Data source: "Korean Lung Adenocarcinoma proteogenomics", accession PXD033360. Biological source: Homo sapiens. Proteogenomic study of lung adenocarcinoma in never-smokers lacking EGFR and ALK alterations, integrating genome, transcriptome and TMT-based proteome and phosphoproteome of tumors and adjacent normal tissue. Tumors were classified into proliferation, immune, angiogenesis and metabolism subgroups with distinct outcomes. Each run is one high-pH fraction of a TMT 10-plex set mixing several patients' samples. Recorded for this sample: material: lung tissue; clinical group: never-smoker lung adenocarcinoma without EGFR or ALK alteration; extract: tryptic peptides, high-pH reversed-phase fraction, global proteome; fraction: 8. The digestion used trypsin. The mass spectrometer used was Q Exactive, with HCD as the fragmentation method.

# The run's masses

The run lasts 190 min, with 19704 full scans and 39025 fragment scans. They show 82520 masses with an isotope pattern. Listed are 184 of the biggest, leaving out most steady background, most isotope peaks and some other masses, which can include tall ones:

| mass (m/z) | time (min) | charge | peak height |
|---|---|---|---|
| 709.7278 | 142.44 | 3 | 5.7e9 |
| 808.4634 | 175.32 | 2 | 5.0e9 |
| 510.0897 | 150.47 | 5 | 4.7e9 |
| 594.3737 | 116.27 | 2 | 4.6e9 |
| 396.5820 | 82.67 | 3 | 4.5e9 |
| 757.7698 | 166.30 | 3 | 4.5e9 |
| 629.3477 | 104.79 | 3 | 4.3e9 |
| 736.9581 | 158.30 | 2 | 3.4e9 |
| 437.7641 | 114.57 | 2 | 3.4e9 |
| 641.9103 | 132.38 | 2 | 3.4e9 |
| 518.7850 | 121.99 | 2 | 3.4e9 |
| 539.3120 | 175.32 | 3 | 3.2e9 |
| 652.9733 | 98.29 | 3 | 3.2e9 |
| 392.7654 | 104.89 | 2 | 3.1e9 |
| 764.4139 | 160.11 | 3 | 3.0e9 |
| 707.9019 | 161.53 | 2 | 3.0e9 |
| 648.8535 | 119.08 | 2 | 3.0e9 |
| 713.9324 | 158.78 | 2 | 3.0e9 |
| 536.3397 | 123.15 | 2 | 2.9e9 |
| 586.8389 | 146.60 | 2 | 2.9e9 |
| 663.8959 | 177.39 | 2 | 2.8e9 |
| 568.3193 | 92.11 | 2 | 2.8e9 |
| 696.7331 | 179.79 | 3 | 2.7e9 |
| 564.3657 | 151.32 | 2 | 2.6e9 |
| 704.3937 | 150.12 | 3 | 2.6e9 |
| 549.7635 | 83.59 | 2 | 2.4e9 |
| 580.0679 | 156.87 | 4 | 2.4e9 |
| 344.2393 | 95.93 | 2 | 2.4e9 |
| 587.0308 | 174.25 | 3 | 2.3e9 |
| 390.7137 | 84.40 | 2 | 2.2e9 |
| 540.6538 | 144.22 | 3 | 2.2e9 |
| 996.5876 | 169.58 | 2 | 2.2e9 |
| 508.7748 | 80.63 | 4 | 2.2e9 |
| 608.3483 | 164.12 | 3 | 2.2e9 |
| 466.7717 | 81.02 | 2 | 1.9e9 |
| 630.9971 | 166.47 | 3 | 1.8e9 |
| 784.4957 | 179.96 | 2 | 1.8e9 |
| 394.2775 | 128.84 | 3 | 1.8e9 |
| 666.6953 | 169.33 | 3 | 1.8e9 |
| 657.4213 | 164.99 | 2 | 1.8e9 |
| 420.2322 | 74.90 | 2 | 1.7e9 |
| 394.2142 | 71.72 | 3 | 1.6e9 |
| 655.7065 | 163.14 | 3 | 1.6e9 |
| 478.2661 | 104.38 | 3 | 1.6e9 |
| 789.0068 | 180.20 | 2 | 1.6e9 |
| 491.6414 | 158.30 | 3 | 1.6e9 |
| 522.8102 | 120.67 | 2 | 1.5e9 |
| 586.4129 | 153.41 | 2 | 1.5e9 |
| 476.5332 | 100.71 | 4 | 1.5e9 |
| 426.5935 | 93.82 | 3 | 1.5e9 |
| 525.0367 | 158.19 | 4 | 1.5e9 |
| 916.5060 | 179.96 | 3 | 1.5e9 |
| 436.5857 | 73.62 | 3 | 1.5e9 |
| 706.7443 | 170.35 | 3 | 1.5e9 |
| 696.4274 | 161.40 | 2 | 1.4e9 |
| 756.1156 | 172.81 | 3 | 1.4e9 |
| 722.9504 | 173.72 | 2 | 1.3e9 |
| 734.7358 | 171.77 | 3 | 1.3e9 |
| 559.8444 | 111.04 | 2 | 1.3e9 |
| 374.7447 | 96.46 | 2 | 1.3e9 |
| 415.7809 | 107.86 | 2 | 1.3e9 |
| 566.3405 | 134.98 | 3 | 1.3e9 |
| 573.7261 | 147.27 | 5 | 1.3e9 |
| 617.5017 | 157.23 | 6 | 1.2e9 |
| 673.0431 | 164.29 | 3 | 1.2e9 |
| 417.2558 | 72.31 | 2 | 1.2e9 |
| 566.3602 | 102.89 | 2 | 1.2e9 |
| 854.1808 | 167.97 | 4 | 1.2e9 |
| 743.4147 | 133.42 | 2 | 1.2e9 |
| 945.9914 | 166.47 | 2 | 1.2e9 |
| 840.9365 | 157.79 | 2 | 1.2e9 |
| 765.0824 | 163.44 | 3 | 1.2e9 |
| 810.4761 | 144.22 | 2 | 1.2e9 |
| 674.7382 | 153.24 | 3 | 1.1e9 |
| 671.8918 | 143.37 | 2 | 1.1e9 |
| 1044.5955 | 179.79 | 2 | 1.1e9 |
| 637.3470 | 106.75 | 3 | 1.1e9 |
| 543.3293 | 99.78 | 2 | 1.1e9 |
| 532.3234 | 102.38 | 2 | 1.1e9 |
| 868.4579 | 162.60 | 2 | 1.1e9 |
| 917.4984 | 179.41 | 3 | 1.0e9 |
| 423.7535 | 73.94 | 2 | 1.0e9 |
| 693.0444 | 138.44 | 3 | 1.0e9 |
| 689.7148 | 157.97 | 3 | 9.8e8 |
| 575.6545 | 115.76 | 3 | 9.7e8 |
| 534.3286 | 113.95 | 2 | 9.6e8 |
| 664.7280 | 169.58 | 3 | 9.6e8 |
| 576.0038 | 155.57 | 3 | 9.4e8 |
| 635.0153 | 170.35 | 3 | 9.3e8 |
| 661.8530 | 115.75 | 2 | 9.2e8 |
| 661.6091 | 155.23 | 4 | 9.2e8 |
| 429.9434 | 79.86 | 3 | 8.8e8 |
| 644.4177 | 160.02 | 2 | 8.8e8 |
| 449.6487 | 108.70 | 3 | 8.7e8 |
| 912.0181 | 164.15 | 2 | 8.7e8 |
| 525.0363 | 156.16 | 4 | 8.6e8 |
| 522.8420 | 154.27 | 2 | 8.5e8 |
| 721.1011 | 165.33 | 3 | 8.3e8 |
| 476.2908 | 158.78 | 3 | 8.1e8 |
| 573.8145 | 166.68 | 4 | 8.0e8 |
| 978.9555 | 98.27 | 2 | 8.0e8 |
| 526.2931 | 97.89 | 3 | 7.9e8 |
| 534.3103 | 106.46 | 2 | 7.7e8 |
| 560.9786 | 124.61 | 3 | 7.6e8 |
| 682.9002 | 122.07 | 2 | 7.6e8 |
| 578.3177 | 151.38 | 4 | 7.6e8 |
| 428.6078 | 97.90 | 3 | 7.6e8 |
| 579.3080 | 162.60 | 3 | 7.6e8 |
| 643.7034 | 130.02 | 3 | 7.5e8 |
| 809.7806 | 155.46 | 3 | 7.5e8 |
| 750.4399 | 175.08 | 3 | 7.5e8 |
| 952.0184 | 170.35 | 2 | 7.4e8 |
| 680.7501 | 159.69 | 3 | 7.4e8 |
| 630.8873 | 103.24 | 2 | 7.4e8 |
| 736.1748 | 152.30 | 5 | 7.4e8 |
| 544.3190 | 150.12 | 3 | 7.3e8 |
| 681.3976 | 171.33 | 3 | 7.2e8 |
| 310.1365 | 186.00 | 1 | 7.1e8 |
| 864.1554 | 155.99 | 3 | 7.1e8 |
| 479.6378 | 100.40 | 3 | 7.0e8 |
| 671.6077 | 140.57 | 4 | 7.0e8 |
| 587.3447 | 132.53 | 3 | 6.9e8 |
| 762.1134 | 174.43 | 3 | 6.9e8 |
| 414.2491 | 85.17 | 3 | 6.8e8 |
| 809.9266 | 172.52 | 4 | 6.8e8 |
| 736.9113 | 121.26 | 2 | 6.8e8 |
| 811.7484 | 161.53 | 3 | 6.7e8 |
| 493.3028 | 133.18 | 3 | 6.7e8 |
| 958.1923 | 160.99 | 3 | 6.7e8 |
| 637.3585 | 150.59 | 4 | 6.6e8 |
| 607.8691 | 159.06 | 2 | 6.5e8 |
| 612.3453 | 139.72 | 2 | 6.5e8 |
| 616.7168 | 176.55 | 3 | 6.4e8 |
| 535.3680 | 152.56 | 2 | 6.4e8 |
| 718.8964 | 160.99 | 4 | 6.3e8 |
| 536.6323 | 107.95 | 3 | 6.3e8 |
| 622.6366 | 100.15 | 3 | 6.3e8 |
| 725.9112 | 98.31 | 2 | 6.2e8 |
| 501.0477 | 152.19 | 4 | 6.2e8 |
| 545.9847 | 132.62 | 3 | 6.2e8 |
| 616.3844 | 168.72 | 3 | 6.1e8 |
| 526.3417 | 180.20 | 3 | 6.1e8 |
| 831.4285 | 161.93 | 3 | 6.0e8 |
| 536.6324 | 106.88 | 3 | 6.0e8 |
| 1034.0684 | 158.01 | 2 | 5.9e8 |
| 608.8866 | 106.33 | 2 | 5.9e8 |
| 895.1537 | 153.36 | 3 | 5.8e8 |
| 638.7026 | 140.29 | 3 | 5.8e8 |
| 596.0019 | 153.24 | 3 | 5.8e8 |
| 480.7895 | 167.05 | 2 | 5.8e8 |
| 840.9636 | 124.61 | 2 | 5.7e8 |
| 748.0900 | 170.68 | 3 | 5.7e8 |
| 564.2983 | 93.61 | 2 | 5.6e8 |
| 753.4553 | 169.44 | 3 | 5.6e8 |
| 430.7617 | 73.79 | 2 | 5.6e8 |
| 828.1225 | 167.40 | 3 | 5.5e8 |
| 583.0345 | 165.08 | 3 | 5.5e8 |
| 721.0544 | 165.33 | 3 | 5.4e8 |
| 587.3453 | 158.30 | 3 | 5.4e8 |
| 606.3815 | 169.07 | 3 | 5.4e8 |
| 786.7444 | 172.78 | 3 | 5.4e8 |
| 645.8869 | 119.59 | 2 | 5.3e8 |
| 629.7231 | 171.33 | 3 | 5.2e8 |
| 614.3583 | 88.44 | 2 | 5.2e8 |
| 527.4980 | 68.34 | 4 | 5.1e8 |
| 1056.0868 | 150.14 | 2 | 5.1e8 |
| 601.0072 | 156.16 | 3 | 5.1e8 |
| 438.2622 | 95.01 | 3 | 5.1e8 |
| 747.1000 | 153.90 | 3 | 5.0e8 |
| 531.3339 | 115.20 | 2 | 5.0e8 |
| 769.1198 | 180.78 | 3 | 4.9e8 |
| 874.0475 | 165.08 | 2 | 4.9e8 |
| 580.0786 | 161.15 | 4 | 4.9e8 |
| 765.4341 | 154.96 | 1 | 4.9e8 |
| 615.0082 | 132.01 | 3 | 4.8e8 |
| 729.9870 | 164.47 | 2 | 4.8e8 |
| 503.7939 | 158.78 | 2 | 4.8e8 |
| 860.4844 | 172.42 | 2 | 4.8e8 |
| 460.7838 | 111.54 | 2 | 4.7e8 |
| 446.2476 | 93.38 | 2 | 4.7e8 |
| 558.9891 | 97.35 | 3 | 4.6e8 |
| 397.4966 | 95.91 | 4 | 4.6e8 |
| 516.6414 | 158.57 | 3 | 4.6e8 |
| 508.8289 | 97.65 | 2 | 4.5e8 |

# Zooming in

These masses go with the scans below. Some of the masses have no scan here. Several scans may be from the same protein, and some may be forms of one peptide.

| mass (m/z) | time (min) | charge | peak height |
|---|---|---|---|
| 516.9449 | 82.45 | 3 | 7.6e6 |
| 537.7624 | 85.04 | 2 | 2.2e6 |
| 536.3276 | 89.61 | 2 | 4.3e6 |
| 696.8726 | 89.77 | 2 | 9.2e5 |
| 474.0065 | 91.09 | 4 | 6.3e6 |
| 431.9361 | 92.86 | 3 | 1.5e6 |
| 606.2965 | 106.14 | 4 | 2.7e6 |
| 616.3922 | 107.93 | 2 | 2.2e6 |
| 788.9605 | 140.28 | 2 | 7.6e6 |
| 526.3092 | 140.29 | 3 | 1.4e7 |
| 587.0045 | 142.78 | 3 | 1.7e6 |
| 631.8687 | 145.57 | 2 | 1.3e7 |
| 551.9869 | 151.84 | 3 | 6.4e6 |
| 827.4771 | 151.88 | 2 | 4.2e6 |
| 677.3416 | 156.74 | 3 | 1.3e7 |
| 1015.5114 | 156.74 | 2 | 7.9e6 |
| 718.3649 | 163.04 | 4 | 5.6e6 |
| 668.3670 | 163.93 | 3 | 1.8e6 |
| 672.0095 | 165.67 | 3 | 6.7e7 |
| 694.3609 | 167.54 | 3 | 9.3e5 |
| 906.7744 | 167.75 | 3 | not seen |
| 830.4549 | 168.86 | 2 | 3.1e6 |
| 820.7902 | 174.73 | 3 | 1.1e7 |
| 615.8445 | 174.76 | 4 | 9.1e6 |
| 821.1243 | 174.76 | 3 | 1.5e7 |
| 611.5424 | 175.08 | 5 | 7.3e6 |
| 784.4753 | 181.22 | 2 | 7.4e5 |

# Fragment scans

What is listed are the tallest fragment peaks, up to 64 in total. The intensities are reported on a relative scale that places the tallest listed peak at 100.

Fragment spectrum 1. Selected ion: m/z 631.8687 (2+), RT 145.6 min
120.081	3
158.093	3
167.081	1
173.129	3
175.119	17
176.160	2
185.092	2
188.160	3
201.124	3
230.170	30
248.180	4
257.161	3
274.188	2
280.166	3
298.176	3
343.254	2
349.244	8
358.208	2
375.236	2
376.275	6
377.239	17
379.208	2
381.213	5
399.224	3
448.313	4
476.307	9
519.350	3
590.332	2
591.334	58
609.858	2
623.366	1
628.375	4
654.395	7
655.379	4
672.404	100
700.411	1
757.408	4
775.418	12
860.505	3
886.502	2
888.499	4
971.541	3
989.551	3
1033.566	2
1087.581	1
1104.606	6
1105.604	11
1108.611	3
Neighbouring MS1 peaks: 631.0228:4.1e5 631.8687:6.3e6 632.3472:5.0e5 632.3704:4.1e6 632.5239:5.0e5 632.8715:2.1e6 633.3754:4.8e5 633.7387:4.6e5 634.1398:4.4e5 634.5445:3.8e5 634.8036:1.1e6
Call: (tmt)-FVDPSLTVR, probability 0.99
Source protein: Anterior gradient protein 2 homolog (AGR2, O95994) (or a close relative)
Marked peaks: imm(F) 120.081, y1-NH3 158.093, int(PS-H2O) 167.081, int(SL-CO) 173.129, y1 175.119, int(PS) 185.092, int(SL) 201.124, whole tag 230.170, y2-NH3 257.161, y2 274.188, int(PSL-H2O) 280.166, int(PSL) 298.176, a1 349.244, y3-NH3 358.208, y3 375.236, b1 377.239, int(PSLT) 399.224, a2 448.313, b2 476.307, b3 591.334, y6-H2O 654.395, y6-NH3 655.379, y6 672.404, b5-H2O 757.408, b5 775.418, a6 860.505, y8 886.502, b6 888.499, b7-H2O 971.541, b7 989.551

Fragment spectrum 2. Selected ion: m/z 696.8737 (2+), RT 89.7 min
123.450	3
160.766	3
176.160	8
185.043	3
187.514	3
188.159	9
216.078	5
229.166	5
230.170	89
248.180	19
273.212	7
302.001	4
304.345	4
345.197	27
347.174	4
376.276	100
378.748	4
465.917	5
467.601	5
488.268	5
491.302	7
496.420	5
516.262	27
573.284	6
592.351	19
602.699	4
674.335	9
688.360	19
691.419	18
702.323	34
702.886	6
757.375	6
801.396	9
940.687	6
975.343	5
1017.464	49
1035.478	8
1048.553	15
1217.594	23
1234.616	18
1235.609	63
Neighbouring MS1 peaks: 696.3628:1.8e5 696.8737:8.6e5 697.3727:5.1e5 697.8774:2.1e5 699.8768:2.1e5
Call: (tmt)-DGNGEVTDK(tmt), probability 0.99
Source protein: Desmoglein-2 (DSG2, Q14126)
Marked peaks: whole tag 230.170, b1 345.197, y1 376.276, a3 488.268, y2 491.302, b3 516.262, b4 573.284, y3 592.351, a5 674.335, parent-NH3^2+ 688.360, y4 691.419, b5 702.323, b6 801.396, b8 1017.464, y8 1048.553

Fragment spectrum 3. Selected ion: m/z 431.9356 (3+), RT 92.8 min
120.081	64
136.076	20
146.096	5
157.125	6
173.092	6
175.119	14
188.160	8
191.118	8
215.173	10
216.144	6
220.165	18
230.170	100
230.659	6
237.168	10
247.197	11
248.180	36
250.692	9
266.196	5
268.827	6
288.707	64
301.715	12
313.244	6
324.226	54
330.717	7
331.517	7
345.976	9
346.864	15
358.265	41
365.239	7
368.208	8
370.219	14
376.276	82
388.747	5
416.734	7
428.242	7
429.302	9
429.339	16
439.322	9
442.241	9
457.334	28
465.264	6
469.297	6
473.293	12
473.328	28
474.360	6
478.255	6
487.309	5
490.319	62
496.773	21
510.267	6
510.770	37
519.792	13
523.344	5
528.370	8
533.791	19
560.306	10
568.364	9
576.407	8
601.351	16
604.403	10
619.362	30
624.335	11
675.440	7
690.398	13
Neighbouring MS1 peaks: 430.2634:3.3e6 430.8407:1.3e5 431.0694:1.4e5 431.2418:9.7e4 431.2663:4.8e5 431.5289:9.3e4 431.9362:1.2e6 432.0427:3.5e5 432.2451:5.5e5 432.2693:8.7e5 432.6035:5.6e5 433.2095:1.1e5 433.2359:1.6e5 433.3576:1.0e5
Call: (tmt)-KVFAENK(tmt), probability 0.50; alternatively K(tmt)VFAENK(tmt), probability 0.30; alternatively none of these, probability 0.20
Source protein: Anterior gradient protein 2 homolog (AGR2, O95994)
Marked peaks (top candidate): imm(F) 120.081, b2-H2O^2+ 220.165, whole tag 230.170, b1 358.265, y1 376.276, a2 429.339, b2-H2O 439.322, b2 457.334, y2-NH3 473.293, y2 490.319, a3 576.407, y3-H2O 601.351, b3 604.403, y3 619.362, b4 675.440, y4 690.398

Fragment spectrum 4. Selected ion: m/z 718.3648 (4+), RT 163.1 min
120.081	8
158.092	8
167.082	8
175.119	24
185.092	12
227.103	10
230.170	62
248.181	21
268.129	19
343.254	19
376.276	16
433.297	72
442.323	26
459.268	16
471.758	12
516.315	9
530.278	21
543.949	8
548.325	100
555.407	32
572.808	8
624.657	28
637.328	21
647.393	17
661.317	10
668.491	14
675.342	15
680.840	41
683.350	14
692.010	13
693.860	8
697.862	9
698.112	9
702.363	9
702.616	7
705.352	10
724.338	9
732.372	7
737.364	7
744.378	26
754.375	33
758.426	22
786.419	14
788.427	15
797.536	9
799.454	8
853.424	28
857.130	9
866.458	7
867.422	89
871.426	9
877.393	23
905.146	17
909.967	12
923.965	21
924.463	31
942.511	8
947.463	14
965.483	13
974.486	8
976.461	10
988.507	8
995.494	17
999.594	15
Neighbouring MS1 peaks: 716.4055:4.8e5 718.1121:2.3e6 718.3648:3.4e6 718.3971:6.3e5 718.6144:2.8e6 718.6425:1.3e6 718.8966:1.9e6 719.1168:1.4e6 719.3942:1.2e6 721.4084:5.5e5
Call: (tmt)-GNEMSEVLRDFPELTM(ox)EVDGK(tmt), probability 0.99
Source protein: V-type proton ATPase catalytic subunit A (ATP6V1A, P38606)
Marked peaks: imm(F) 120.081, int(PE) 227.103, whole tag 230.170, y1 376.276, y2 433.297, b3 530.278, y3 548.325, y4 647.393, b4 661.317, b10^2+ 680.840, parent-CH4SO^4+ 702.363, parent-CH4SO^4+ M+1 702.616, b11^2+ 754.375, y5-H2O 758.426, b13^2+ 867.422, b6 877.393, b14^2+ 923.965, b14^2+ M+1 924.463, b15-H2O^2+ 965.483, b15^2+ 974.486, b7 976.461

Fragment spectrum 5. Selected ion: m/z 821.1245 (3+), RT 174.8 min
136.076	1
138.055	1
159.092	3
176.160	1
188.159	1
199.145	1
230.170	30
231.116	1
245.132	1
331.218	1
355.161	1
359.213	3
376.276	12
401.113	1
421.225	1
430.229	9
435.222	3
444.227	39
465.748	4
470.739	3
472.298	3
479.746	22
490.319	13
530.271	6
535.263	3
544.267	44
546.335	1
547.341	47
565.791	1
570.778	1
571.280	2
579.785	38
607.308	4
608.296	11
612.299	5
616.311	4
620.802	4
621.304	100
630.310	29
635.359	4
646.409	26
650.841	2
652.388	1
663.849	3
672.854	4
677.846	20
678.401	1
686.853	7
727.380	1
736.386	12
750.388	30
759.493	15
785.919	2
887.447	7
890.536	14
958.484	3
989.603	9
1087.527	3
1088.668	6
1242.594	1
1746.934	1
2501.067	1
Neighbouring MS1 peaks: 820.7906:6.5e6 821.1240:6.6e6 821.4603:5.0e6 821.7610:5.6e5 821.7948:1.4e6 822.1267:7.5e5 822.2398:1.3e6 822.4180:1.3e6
Call: (tmt)-ELYDHAEATIVVMLVGNK(tmt) picked at isotope +1, probability 0.99
Source protein: Ras-related protein Rab-25 (RAB25, P57735)
Marked peaks: imm(Y) 136.076, int(VV) 199.145, whole tag 230.170, int(VM) 231.116, int(ML) 245.132, a1 331.218, b1 359.213, y1 376.276, b5-H2O^2+ 435.222, b5^2+ 444.227, b6-H2O^2+ 470.739, b2 472.298, b6^2+ 479.746, y2 490.319, b7-H2O^2+ 535.263, b7^2+ 544.267, y3 547.341, b8-H2O^2+ 570.778, b8-H2O^2+ M+1 571.280, b8^2+ 579.785, b9-H2O^2+ 621.304, b9^2+ 630.310, b3 635.359, y4 646.409, b10-H2O^2+ 677.846, b10^2+ 686.853, b11-H2O^2+ 727.380, b11^2+ 736.386, b4 750.388, y5 759.493, b12^2+ 785.919, b5 887.447, y6 890.536, b6 958.484, y7 989.603, b7 1087.527, y8 1088.668

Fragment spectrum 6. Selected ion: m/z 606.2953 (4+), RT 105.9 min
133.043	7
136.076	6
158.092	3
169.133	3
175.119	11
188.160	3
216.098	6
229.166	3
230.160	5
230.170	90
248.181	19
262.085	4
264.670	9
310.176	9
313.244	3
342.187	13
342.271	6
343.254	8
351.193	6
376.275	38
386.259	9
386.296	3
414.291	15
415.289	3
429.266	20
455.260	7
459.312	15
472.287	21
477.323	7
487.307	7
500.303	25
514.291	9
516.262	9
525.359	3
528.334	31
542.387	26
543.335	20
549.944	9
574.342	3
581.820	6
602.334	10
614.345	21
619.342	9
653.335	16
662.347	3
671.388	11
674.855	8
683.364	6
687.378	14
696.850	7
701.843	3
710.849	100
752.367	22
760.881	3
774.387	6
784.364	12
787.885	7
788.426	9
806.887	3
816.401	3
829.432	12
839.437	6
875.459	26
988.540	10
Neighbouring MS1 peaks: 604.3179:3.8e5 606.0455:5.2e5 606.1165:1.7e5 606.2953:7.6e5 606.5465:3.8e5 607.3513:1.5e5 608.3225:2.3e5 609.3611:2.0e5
Call: (tmt)-LAEQAERYDDM(ox)ATC(cam)M(ox)K(tmt), probability 0.90
Source protein: 14-3-3 protein theta (YWHAQ, P27348)
Marked peaks: imm(C(cam)) 133.043, imm(Y) 136.076, whole tag 230.170, b1 343.254, y1 376.275, a2 386.296, b2 414.291, y2-CH4SO 459.312, b7^2+ 514.291, b3 543.335, y3-CH4SO 619.342, b9^2+ 653.335, b4 671.388, b10-H2O^2+ 701.843, b10^2+ 710.849, b11^2+ 784.364

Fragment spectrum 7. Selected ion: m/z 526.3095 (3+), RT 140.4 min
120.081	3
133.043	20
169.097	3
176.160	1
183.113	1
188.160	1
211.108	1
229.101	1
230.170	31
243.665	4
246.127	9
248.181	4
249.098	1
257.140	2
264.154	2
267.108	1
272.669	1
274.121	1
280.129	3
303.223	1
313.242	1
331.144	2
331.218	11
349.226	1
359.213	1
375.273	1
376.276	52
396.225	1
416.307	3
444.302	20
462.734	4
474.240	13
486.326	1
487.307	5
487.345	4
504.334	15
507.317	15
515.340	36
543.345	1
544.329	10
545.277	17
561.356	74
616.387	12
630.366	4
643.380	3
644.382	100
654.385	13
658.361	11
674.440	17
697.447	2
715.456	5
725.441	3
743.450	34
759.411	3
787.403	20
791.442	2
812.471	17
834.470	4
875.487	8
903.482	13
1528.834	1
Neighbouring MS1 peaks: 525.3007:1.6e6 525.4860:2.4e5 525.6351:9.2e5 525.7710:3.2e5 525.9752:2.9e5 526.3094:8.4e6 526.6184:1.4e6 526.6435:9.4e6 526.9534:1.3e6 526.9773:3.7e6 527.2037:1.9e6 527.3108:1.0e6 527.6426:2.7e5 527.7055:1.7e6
Call: (tmt)-TLAEVC(cam)LGQK(tmt), probability 0.99
Source protein: Desmoglein-2 (DSG2, Q14126)
Marked peaks: imm(C(cam)) 133.043, whole tag 230.170, int(C(cam)L-CO) 246.127, y3-NH3^2+ 272.669, int(C(cam)L) 274.121, a1 303.223, int(C(cam)LG) 331.144, b1 331.218, y1 376.276, a2 416.307, b2 444.302, y2-H2O 486.326, y2-NH3 487.307, a3 487.345, y2 504.334, b3 515.340, y3-H2O 543.345, y3-NH3 544.329, y3 561.356, a4 616.387, b4 644.382, y4 674.440, a5 715.456, b5-H2O 725.441, b5 743.450, y5 834.470, a6 875.487, b6 903.482
Further peaks fit a co-eluting peptide: (tmt)-EDAIEHFMK(tmt), 3+, precursor 526.62. Ions: b2 474.240, y2 507.317, b3 545.277, y3 654.385, b4 658.361, b5 787.403, y4 791.442

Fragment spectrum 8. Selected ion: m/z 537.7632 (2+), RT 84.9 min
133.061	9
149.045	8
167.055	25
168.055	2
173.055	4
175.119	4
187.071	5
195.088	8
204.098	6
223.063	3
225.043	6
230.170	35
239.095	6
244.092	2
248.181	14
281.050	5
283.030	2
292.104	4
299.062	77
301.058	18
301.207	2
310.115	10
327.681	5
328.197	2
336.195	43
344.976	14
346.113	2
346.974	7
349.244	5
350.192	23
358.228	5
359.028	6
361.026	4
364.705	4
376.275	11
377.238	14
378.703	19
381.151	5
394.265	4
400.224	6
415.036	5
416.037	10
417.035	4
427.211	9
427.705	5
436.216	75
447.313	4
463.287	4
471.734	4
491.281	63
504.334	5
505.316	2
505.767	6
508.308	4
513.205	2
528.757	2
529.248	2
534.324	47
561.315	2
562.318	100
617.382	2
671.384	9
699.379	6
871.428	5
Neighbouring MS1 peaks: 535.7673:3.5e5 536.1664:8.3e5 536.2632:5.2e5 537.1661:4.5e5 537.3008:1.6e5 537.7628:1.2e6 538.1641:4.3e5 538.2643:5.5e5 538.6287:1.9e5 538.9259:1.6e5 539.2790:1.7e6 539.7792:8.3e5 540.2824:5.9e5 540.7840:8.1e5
Call: (tmt)-FNAHGDAN, probability 0.99
Source protein: Galectin-1 (LGALS1, P09382)
Marked peaks: y1 133.061, int(GD) 173.055, y2-NH3 187.071, int(HG) 195.088, y2 204.098, whole tag 230.170, int(GDA) 244.092, int(HGD) 310.115, a1 349.244, b4^2+ 350.192, b1 377.238, b5^2+ 378.703, int(AHGD) 381.151, b6-H2O^2+ 427.211, b6-NH3^2+ 427.705, b6^2+ 436.216, a2 463.287, b7^2+ 471.734, b2 491.281, y5 513.205, parent-H2O^2+ 528.757, parent-NH3^2+ 529.248, a3 534.324, b3 562.318, a4 671.384, b4 699.379, b6 871.428

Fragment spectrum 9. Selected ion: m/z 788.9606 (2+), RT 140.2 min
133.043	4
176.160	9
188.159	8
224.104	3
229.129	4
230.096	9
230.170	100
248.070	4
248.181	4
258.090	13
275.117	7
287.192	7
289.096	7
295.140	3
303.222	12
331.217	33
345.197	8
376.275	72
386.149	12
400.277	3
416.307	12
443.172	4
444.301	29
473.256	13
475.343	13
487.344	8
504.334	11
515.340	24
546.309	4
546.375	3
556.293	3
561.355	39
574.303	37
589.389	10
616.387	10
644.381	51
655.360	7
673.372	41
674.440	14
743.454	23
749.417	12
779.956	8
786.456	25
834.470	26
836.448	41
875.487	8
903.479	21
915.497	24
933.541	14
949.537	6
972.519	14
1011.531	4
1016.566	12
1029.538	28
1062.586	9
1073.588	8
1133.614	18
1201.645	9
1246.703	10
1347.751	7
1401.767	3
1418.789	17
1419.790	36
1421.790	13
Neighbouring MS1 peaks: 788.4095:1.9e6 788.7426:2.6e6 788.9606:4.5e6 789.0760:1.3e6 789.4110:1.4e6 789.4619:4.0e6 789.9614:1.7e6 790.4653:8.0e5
Same neutral mass as scan 7, at another charge and at about the same time. Recurring here: scan 7's b4, b5, b6, y1, y2, y3, y4 and y5.
Call: (tmt)-TLAEVC(cam)LGQK(tmt), probability 0.99
Source protein: Desmoglein-2 (DSG2, Q14126)
Marked peaks: imm(C(cam)) 133.043, whole tag 230.170, a1 303.222, b1 331.217, y1 376.275, a2 416.307, b2 444.301, a3 487.344, y2 504.334, b3 515.340, y3 561.355, a4 616.387, b4 644.381, y4 674.440, b5 743.454, parent-H2O^2+ 779.956, y5 834.470, a6 875.487, b6 903.479, y6 933.541, b7 1016.566, y7 1062.586, b8 1073.588, y8 1133.614, b9 1201.645, y9 1246.703

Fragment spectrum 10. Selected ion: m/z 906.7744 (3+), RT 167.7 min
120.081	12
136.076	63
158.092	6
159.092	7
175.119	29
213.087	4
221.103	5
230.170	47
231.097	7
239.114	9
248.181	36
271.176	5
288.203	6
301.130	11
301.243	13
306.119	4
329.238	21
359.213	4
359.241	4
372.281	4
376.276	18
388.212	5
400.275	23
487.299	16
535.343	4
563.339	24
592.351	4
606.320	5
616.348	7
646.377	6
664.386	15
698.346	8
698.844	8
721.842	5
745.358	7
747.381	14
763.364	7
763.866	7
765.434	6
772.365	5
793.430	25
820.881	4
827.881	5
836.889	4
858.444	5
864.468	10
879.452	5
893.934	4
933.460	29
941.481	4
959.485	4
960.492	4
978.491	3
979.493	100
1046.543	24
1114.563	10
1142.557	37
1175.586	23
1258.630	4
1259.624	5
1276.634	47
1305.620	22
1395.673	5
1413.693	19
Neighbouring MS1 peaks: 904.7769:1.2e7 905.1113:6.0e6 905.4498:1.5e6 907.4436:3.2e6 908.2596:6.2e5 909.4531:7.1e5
Call: (tmt)-VAYTEADYYHTELWMEQALR, probability 0.99
Source protein: Prolyl 4-hydroxylase subunit alpha-1 (P4HA1, P13674)
Marked peaks: imm(Y) 136.076, y1-NH3 158.092, imm(W) 159.092, y1 175.119, int(TE-H2O) 213.087, int(HT-H2O) 221.103, whole tag 230.170, int(TE) 231.097, int(HT) 239.114, y2-NH3 271.176, y2 288.203, int(YH) 301.130, a1 301.243, b1 329.238, y3 359.241, a2 372.281, b2 400.275, y4 487.299, a3 535.343, b3 563.339, b4-H2O 646.377, b4 664.386, y11-H2O^2+ 698.346, y11-NH3^2+ 698.844, b10^2+ 721.842, y6 747.381, b11-H2O^2+ 763.364, b11-H2O^2+ M+1 763.866, a5 765.434, b11^2+ 772.365, b5 793.430, b12-H2O^2+ 827.881, b12^2+ 836.889, b6 864.468, y7 933.460, b7 979.493, y8 1046.543, a8 1114.563, b8 1142.557, y9 1175.586, y10-H2O 1258.630, y10-H2O M+1 1259.624, y10 1276.634, b9 1305.620, y11-H2O 1395.673, y11 1413.693

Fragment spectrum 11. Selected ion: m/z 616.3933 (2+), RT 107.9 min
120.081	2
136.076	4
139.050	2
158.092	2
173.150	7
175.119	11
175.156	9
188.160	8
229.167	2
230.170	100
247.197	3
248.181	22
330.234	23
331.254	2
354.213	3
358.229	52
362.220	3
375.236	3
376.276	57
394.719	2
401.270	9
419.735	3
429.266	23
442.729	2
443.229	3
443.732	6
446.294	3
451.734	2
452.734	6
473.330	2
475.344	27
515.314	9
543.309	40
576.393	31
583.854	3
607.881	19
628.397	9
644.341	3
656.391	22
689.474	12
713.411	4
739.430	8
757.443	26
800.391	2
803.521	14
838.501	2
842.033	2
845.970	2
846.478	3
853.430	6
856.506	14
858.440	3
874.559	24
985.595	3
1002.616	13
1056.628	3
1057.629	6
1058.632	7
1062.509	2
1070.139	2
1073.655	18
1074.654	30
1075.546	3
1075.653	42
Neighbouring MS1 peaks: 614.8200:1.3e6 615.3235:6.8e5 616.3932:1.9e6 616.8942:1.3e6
Call: (tmt)-QANLTVK(tmt), probability 0.99
Source protein: Galectin-1 (LGALS1, P09382)
Marked peaks: whole tag 230.170, a1 330.234, b1 358.229, y1 376.276, a2 401.270, b2 429.266, y2 475.344, a3 515.314, b3 543.309, y3 576.393, parent-NH3^2+ 607.881, a4 628.397, b4 656.391, y4 689.474, b5-H2O 739.430, b5 757.443, y5 803.521, b6-H2O 838.501, b6 856.506, y6 874.559

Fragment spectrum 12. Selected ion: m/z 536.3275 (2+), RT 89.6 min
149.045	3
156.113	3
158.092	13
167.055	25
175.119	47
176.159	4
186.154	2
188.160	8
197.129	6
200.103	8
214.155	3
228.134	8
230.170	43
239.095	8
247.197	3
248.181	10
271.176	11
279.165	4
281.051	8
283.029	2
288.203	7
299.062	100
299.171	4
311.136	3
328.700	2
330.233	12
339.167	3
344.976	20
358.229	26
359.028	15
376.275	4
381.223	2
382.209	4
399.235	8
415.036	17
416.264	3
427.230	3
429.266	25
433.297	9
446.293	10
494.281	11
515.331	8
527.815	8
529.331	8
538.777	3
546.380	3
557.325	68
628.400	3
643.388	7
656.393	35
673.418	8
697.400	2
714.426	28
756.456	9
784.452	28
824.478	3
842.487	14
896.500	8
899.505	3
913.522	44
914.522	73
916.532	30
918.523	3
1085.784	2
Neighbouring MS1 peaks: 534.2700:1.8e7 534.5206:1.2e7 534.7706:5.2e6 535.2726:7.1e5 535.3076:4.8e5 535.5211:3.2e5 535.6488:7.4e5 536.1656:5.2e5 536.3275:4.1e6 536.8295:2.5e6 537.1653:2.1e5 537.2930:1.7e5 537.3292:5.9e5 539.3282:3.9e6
Call: (tmt)-QAQVQIR, probability 0.99
Source protein: Desmoglein-2 (DSG2, Q14126)
Marked peaks: y1-NH3 158.092, y1 175.119, whole tag 230.170, y2-NH3 271.176, y2 288.203, int(AQV) 299.171, a1 330.233, b1 358.229, y3-NH3 399.235, y3 416.264, int(AQVQ) 427.230, b2 429.266, y4 515.331, parent-NH3^2+ 527.815, a3 529.331, b3 557.325, a4 628.400, y5 643.388, b4 656.393, y6-NH3 697.400, y6 714.426, a5 756.456, b5 784.452

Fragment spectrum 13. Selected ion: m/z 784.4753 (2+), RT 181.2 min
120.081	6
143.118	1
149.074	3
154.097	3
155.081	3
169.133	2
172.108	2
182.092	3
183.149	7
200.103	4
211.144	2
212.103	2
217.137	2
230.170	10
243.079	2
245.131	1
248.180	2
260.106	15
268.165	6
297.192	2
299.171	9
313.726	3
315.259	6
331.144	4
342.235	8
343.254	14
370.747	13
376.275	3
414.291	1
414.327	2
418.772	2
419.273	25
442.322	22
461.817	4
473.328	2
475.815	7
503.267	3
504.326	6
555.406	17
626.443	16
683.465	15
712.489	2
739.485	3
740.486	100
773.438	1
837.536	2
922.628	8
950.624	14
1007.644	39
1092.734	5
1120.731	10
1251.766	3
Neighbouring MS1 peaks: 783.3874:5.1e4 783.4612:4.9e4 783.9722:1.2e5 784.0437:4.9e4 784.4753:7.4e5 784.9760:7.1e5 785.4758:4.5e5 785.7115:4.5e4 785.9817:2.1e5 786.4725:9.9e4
Call: (tmt)-LVLAGGPLGLMQAV, probability 0.99
Source protein: Isovaleryl-CoA dehydrogenase, mitochondrial (IVD, P26440)
Marked peaks: int(GP) 155.081, int(QA-CO) 172.108, int(PL-CO) 183.149, int(QA) 200.103, int(PL) 211.144, int(GGP) 212.103, int(LM-CO) 217.137, whole tag 230.170, int(LM) 245.131, int(MQ) 260.106, int(GPL) 268.165, y3-H2O 299.171, a1 315.259, int(MQA) 331.144, b1 343.254, a2 414.327, b2 442.322, b3 555.406, b4 626.443, b5 683.465, a6 712.489, b6 740.486, b7 837.536, a8 922.628, b8 950.624, b9 1007.644, a10 1092.734, b10 1120.731, b11 1251.766

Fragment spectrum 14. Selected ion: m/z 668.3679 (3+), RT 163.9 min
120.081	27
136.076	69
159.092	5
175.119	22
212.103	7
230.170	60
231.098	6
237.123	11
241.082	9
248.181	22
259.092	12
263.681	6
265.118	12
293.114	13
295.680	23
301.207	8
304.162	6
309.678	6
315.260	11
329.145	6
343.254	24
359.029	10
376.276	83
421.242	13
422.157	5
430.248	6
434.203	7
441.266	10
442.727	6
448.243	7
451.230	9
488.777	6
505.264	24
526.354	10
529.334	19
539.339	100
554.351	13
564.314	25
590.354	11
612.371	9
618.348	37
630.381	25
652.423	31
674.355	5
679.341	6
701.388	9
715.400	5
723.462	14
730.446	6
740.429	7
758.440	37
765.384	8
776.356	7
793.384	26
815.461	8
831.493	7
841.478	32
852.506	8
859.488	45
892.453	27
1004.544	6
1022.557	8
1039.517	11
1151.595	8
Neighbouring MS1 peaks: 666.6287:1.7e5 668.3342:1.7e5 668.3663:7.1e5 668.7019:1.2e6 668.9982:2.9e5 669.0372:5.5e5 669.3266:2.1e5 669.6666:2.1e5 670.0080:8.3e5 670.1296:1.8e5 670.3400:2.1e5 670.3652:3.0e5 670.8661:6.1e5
Call: (tmt)-IWTQTYEEALYK(tmt), probability 0.99
Source protein: Anterior gradient protein 2 homolog (AGR2, O95994)
Marked peaks: imm(Y) 136.076, imm(W) 159.092, whole tag 230.170, int(EE-CO) 231.098, int(TY-CO) 237.123, int(EE-H2O) 241.082, int(EE) 259.092, int(TY) 265.118, int(YE) 293.114, a1 315.260, b1 343.254, y1 376.276, int(YEE) 422.157, b2 529.334, y2 539.339, b3-H2O 612.371, b3 630.381, y3 652.423, y4 723.462, a4 730.446, b4-H2O 740.429, b4 758.440, a5 831.493, b5-H2O 841.478, y5 852.506, b5 859.488, b6-H2O 1004.544, b6 1022.557, b7 1151.595

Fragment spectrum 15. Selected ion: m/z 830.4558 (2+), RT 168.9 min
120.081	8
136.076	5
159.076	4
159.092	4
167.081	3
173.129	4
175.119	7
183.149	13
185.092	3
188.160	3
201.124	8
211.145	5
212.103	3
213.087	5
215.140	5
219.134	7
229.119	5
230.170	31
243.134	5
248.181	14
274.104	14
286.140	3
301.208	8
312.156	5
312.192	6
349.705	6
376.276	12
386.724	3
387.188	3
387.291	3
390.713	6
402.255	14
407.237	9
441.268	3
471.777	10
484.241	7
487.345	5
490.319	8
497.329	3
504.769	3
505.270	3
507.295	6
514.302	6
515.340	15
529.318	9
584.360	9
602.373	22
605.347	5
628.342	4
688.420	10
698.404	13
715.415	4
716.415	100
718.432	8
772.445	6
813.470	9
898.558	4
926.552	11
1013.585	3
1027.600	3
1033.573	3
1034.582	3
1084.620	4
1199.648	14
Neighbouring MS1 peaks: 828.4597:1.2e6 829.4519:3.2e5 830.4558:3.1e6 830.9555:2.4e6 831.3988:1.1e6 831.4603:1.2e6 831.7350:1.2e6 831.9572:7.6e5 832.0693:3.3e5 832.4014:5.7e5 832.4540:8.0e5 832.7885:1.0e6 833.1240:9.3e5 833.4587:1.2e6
Call: (tmt)-ATISNPITGDLETV, probability 0.99
Source protein: Prolyl 4-hydroxylase subunit alpha-1 (P4HA1, P13674)
Marked peaks: int(TG) 159.076, int(PI-CO) 183.149, y2-H2O 201.124, int(PI) 211.145, int(NP) 212.103, int(TI) 215.140, y2 219.134, int(DL) 229.119, whole tag 230.170, int(LE) 243.134, int(TGD) 274.104, int(GDL) 286.140, b1 301.208, int(PIT) 312.192, int(ITGD) 387.188, b2 402.255, int(PITGD) 484.241, a3 487.345, b3-H2O 497.329, b3 515.340, b4-H2O 584.360, b4 602.373, a5 688.420, b5-H2O 698.404, b5 716.415, b6 813.470, a7 898.558, b7 926.552, b8 1027.600, b9 1084.620, b10 1199.648

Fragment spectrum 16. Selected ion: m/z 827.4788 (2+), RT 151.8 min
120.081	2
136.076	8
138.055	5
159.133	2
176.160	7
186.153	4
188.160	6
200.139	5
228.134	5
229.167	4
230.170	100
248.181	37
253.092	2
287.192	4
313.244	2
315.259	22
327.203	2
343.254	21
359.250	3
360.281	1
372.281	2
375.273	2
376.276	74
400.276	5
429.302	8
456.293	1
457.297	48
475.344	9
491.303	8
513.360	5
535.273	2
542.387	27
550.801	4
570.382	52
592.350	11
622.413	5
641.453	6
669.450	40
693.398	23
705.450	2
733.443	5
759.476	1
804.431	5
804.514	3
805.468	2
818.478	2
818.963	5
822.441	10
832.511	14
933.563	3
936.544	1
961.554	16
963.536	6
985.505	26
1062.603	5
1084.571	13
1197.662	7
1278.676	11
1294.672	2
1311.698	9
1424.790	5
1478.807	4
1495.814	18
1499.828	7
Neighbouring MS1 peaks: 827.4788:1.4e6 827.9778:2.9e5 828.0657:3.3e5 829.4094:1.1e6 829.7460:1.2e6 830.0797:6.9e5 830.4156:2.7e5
Call: (tmt)-LNLVYETTDK(tmt), probability 0.99
Source protein: Anterior gradient protein 2 homolog (AGR2, O95994)
Marked peaks: imm(Y) 136.076, int(NL-CO) 200.139, int(NL) 228.134, whole tag 230.170, a1 315.259, int(NLV) 327.203, b1 343.254, y1-NH3 359.250, y1 376.276, a2 429.302, b2 457.297, y2 491.303, a3 542.387, b3 570.382, y3 592.350, a4 641.453, b4 669.450, y4 693.398, y5-H2O 804.431, a5 804.514, parent-H2O^2+ 818.478, parent-NH3^2+ 818.963, y5 822.441, b5 832.511, a6 933.563, b6 961.554, y6 985.505, b7 1062.603, y7 1084.571, y8 1197.662, b9 1278.676, y9-NH3 1294.672, y9 1311.698

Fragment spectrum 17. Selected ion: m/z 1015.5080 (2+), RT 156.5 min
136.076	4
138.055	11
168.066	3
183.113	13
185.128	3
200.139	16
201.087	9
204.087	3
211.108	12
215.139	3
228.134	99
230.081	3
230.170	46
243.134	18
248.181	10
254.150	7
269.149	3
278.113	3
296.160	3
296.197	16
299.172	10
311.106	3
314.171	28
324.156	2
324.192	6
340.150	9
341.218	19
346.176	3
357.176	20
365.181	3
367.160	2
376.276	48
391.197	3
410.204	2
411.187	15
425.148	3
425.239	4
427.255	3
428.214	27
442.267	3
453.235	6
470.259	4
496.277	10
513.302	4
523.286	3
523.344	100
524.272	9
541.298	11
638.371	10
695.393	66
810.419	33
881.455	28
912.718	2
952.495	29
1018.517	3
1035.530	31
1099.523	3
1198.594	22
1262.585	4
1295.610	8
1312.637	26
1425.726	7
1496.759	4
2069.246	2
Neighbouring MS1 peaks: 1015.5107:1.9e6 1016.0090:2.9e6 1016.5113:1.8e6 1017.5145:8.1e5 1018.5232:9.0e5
Call: LNLEAINYM(ox)AADGDFK(tmt), probability 0.99
Source protein: Galectin-1 (LGALS1, P09382)
Marked peaks: imm(Y) 136.076, int(AI) 185.128, a2 200.139, int(EA) 201.087, b2-NH3 211.108, int(LE-CO) 215.139, b2 228.134, whole tag 230.170, int(LE) 243.134, int(NY) 278.113, int(LEA-H2O) 296.160, int(AIN) 299.172, int(YM(ox)) 311.106, int(LEA) 314.171, b3-NH3 324.192, b3 341.218, int(NLE) 357.176, y1 376.276, int(INY) 391.197, int(NYM(ox)) 425.148, int(LEAI) 427.255, int(NLEA) 428.214, a4 442.267, b4-NH3 453.235, b4 470.259, a5 513.302, b5-H2O 523.286, y2 523.344, b5-NH3 524.272, b5 541.298, y3 638.371, y4 695.393, y5 810.419, y6 881.455, y7 952.495, y8-CH4SO 1035.530, y8 1099.523, y9-CH4SO 1198.594, y9 1262.585, y10-CH4SO 1312.637, y11-CH4SO 1425.726, y12-CH4SO 1496.759

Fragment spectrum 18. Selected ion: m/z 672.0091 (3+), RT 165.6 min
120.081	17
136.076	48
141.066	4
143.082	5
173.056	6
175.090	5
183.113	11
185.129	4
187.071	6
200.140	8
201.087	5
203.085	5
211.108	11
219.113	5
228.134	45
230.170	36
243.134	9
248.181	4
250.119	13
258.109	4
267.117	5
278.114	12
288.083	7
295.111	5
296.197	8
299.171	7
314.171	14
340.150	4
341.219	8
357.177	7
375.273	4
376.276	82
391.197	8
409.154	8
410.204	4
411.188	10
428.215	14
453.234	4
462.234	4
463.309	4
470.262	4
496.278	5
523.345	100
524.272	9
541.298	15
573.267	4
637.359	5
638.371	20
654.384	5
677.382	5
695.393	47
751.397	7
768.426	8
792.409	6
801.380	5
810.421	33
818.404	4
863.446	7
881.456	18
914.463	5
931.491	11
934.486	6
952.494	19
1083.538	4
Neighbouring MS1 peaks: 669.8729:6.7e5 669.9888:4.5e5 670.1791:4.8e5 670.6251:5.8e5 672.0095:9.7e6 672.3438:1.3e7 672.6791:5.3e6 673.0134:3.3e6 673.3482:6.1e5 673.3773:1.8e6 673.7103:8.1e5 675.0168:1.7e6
Against scan 17, this peptide measures about 16.00 Da lighter. The peaks in common include that scan's b5, y1, y2, y3, y4, y5, y6 and y7. Shifted by that mass: scan 17's y8 to 1083.538.
Call: LNLEAINYMAADGDFK(tmt), probability 0.99
Source protein: Galectin-1 (LGALS1, P09382)
Marked peaks: imm(F) 120.081, imm(Y) 136.076, int(AA) 143.082, int(DG) 173.056, int(MA-CO) 175.090, int(AI) 185.129, int(AD) 187.071, a2 200.140, int(EA) 201.087, int(MA) 203.085, b2-NH3 211.108, b2 228.134, whole tag 230.170, int(LE) 243.134, int(NY-CO) 250.119, int(AAD) 258.109, int(YM-CO) 267.117, int(NY) 278.114, int(DGD) 288.083, int(YM) 295.111, int(AIN) 299.171, int(LEA) 314.171, b3 341.219, int(NLE) 357.177, y1 376.276, int(INY) 391.197, int(NYM) 409.154, int(NLEA) 428.215, b4-NH3 453.234, int(AINY) 462.234, b4 470.262, y2 523.345, b5-NH3 524.272, b5 541.298, b6-NH3 637.359, y3 638.371, b6 654.384, y4-H2O 677.382, y4 695.393, b7-NH3 751.397, b7 768.426, y5-H2O 792.409, y5 810.421, y6-H2O 863.446, y6 881.456, b8-NH3 914.463, b8 931.491, y7-H2O 934.486, y7 952.494, y8 1083.538

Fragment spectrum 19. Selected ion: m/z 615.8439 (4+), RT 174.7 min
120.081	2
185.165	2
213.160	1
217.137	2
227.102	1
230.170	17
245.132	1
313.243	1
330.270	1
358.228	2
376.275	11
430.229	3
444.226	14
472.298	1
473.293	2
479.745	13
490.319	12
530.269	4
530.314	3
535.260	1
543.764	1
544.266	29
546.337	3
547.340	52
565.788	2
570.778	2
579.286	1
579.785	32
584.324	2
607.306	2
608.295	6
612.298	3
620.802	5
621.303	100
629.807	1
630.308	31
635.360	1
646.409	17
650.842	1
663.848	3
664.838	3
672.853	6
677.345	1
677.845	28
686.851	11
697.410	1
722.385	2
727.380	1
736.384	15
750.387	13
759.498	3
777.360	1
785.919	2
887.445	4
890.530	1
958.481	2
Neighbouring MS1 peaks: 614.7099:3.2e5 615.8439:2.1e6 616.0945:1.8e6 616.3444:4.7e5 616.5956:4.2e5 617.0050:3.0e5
Call: (tmt)-ELYDHAEATIVVMLVGNK(tmt), probability 0.99
Source protein: Ras-related protein Rab-25 (RAB25, P57735)
Marked peaks: int(IV-CO) 185.165, int(IV) 213.160, int(ML-CO) 217.137, whole tag 230.170, int(ML) 245.132, y1 376.275, b5^2+ 444.226, b2 472.298, y2-NH3 473.293, b6^2+ 479.745, y2 490.319, y3-NH3 530.314, b7-H2O^2+ 535.260, b7^2+ 544.266, y3 547.340, b8-H2O^2+ 570.778, b8^2+ 579.785, b9-H2O^2+ 621.303, b9^2+ 630.308, b3 635.360, y4 646.409, b10-H2O^2+ 677.845, b10^2+ 686.851, b11-H2O^2+ 727.380, b11^2+ 736.384, b4 750.387, y5 759.498, b12^2+ 785.919, b5 887.445, y6 890.530, b6 958.481

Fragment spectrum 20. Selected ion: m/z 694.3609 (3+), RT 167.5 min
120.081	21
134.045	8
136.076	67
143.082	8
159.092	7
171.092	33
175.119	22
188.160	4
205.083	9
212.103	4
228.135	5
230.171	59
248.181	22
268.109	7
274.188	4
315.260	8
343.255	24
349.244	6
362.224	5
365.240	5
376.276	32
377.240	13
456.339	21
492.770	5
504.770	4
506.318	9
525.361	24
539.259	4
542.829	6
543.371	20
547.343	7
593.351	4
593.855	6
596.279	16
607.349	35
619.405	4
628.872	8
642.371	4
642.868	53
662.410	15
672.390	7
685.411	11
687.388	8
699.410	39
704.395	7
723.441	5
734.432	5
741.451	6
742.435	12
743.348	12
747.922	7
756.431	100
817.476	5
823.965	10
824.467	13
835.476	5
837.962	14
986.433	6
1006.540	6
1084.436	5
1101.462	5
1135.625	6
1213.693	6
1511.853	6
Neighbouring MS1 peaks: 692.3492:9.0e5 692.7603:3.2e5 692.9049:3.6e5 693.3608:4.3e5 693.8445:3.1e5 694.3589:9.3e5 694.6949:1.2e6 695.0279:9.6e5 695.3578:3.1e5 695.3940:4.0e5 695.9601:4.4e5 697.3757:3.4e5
Call: (tmt)-FPNRLNLEAINYMAAD, probability 0.99
Source protein: Galectin-1 (LGALS1, P09382)
Marked peaks: imm(F) 120.081, y1 134.045, imm(Y) 136.076, int(AA) 143.082, y2 205.083, int(PN) 212.103, int(LN) 228.135, whole tag 230.171, a1 349.244, b1 377.240, b7^2+ 542.829, b8^2+ 607.349, b9^2+ 642.868, b10^2+ 699.410, b11-NH3^2+ 747.922, b11^2+ 756.431, b12^2+ 837.962, b8 1213.693, b11 1511.853

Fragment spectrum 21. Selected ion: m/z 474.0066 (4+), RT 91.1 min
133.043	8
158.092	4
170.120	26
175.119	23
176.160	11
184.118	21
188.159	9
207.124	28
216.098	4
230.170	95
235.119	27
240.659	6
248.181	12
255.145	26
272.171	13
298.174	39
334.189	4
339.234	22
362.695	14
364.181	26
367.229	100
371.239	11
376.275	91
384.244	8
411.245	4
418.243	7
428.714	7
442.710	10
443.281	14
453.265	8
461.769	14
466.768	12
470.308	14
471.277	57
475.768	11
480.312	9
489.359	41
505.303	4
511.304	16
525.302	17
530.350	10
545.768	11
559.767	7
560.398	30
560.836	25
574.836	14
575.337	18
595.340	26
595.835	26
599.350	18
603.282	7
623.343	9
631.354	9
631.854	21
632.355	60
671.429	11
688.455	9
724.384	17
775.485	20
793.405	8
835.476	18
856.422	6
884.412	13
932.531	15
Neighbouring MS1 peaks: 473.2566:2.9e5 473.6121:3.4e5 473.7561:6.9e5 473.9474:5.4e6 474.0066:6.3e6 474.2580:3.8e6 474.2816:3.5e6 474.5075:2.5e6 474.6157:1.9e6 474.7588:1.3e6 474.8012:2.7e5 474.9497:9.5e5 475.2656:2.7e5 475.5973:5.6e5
Call: (tmt)-HLDEC(cam)PHSQALK(tmt), probability 0.99
Source protein: Anterior gradient protein 2 homolog (AGR2, O95994)
Marked peaks: imm(C(cam)) 133.043, b1^2+ 184.118, whole tag 230.170, b2^2+ 240.659, b3^2+ 298.174, a1 339.234, b4^2+ 362.695, b1 367.229, y1 376.275, b5^2+ 442.710, b2 480.312, y2 489.359, y7^2+ 505.303, b7^2+ 559.767, y3 560.398, b3 595.340, b8^2+ 603.282, y4-NH3 671.429, y4 688.455, b4 724.384, y5 775.485, a5 856.422, b5 884.412

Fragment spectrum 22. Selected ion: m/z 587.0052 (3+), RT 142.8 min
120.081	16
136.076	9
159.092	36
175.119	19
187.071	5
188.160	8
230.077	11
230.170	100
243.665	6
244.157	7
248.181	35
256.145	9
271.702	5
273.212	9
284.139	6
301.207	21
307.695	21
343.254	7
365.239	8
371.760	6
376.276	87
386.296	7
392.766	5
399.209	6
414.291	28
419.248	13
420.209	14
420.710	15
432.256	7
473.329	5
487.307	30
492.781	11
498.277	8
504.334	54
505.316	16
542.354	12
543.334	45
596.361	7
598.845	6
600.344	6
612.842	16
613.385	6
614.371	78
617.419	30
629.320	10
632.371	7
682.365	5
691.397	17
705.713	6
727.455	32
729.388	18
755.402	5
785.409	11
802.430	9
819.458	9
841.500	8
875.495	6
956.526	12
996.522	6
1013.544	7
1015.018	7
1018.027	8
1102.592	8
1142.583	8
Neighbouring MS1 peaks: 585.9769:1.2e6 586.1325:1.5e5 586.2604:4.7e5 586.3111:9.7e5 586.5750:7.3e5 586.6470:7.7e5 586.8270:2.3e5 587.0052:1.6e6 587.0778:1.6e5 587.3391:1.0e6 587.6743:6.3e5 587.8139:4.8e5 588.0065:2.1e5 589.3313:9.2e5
Call: (tmt)-AIEALNDGELQK(tmt), probability 0.99
Source protein: Hsc70-interacting protein (ST13, P50502) (or a close relative)
Marked peaks: int(GE) 187.071, int(ND) 230.077, whole tag 230.170, y2-NH3^2+ 244.157, a1 273.212, b1 301.207, y1 376.276, a2 386.296, b2 414.291, y2-NH3 487.307, y2 504.334, b3 543.334, b4-H2O 596.361, b4 614.371, y3 617.419, b5 727.455, b6 841.500, b7 956.526, b8-NH3 996.522, b8 1013.544, b9 1142.583

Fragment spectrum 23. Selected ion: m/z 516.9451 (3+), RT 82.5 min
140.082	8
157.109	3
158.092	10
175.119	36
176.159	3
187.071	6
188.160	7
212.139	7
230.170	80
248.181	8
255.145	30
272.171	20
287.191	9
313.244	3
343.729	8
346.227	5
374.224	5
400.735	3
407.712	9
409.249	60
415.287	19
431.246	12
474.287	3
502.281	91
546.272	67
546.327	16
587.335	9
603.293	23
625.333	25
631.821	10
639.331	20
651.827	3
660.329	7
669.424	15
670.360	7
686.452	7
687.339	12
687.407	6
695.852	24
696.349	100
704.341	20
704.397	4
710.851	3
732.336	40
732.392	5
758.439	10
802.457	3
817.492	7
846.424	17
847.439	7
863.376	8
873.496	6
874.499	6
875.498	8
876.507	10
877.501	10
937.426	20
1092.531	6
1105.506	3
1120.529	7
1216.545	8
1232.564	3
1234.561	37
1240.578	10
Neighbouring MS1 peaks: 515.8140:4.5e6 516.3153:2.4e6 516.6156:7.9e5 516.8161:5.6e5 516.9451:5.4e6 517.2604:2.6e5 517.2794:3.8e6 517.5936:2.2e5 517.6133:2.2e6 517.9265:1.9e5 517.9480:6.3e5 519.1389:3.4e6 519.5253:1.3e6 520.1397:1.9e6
Call: (tmt)-GSGDGEMGK(tmt)PR, probability 0.99
Source protein: GDP-mannose 4,6 dehydratase (GMDS, O60547)
Marked peaks: y1-H2O 157.109, y1-NH3 158.092, y1 175.119, int(GE) 187.071, whole tag 230.170, y2-NH3 255.145, y2 272.171, b1 287.191, y4^2+ 343.729, a2 346.227, b2 374.224, y5-NH3^2+ 400.735, y5^2+ 409.249, int(GK(tmt)) 415.287, b3 431.246, y7^2+ 502.281, b4 546.272, int(MGK(tmt)) 546.327, b5 603.293, y10^2+ 631.821, b9^2+ 639.331, y4-NH3 669.424, y4 686.452, a6 704.341, b6 732.336, y5 817.492, b7 863.376

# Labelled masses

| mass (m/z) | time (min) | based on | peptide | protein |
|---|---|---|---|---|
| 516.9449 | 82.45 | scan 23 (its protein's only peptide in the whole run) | (tmt)-GSGDGEMGK(tmt)PR | GMDS (rests on one peptide) |
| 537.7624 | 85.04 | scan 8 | (tmt)-FNAHGDAN | LGALS1 |
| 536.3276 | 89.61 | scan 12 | (tmt)-QAQVQIR | DSG2 |
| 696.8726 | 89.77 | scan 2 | (tmt)-DGNGEVTDK(tmt) | DSG2 |
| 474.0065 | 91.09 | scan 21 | (tmt)-HLDEC(cam)PHSQALK(tmt) | AGR2 |
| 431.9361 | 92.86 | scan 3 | (tmt)-KVFAENK(tmt) (site uncertain) | AGR2 |
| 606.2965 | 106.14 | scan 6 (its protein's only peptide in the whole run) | (tmt)-LAEQAERYDDM(ox)ATC(cam)M(ox)K(tmt) | YWHAQ (rests on one peptide) |
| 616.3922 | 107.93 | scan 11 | (tmt)-QANLTVK(tmt) | LGALS1 |
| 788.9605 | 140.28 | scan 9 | (tmt)-TLAEVC(cam)LGQK(tmt) | DSG2 |
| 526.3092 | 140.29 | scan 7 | (tmt)-TLAEVC(cam)LGQK(tmt) | DSG2 |
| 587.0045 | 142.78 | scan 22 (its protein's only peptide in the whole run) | (tmt)-AIEALNDGELQK(tmt) | ST13 (or a close relative) (rests on one peptide) |
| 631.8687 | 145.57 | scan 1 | (tmt)-FVDPSLTVR | AGR2 (or a close relative) |
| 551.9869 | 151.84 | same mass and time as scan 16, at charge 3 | (tmt)-LNLVYETTDK(tmt) | AGR2 |
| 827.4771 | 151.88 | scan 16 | (tmt)-LNLVYETTDK(tmt) | AGR2 |
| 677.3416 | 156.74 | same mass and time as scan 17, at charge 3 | LNLEAINYM(ox)AADGDFK(tmt) | LGALS1 |
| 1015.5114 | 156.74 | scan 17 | LNLEAINYM(ox)AADGDFK(tmt) | LGALS1 |
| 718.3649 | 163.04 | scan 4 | (tmt)-GNEMSEVLRDFPELTM(ox)EVDGK(tmt) | ATP6V1A |
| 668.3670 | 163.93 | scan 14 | (tmt)-IWTQTYEEALYK(tmt) | AGR2 |
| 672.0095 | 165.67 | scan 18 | LNLEAINYMAADGDFK(tmt) | LGALS1 |
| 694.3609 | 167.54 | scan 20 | (tmt)-FPNRLNLEAINYMAAD | LGALS1 |
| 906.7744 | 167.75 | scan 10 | (tmt)-VAYTEADYYHTELWMEQALR | P4HA1 |
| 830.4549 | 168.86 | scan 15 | (tmt)-ATISNPITGDLETV | P4HA1 |
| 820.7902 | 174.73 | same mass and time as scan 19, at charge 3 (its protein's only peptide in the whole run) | (tmt)-ELYDHAEATIVVMLVGNK(tmt) | RAB25 (rests on one peptide) |
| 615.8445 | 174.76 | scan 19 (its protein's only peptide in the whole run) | (tmt)-ELYDHAEATIVVMLVGNK(tmt) | RAB25 (rests on one peptide) |
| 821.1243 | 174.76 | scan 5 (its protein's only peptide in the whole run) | (tmt)-ELYDHAEATIVVMLVGNK(tmt) picked at isotope +1 | RAB25 (rests on one peptide) |
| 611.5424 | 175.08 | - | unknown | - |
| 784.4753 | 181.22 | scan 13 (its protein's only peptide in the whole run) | (tmt)-LVLAGGPLGLMQAV | IVD (rests on one peptide) |

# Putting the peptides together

- Scans 1, 3, 14, 16 and 21: 5 peptides of Anterior gradient protein 2 homolog (AGR2, O95994). These scans cover residues 53-64, 77-95, 107-116 and 130-138 of its 175 residues. 1 of the peptides could also come from a close relative.
- Scans 2, 7, 9 and 12: 3 peptides of Desmoglein-2 (DSG2, Q14126). These scans cover residues 243-251, 255-261 and 835-844 of its 1118 residues.
- Scans 8, 11, 17, 18 and 20: 4 peptides of Galectin-1 (LGALS1, P09382). These scans cover residues 50-57, 94-100 and 109-128 of its 135 residues.
- Scans 10 and 15: 2 peptides of Prolyl 4-hydroxylase subunit alpha-1 (P4HA1, P13674). These scans cover residues 173-192 and 363-376 of its 534 residues.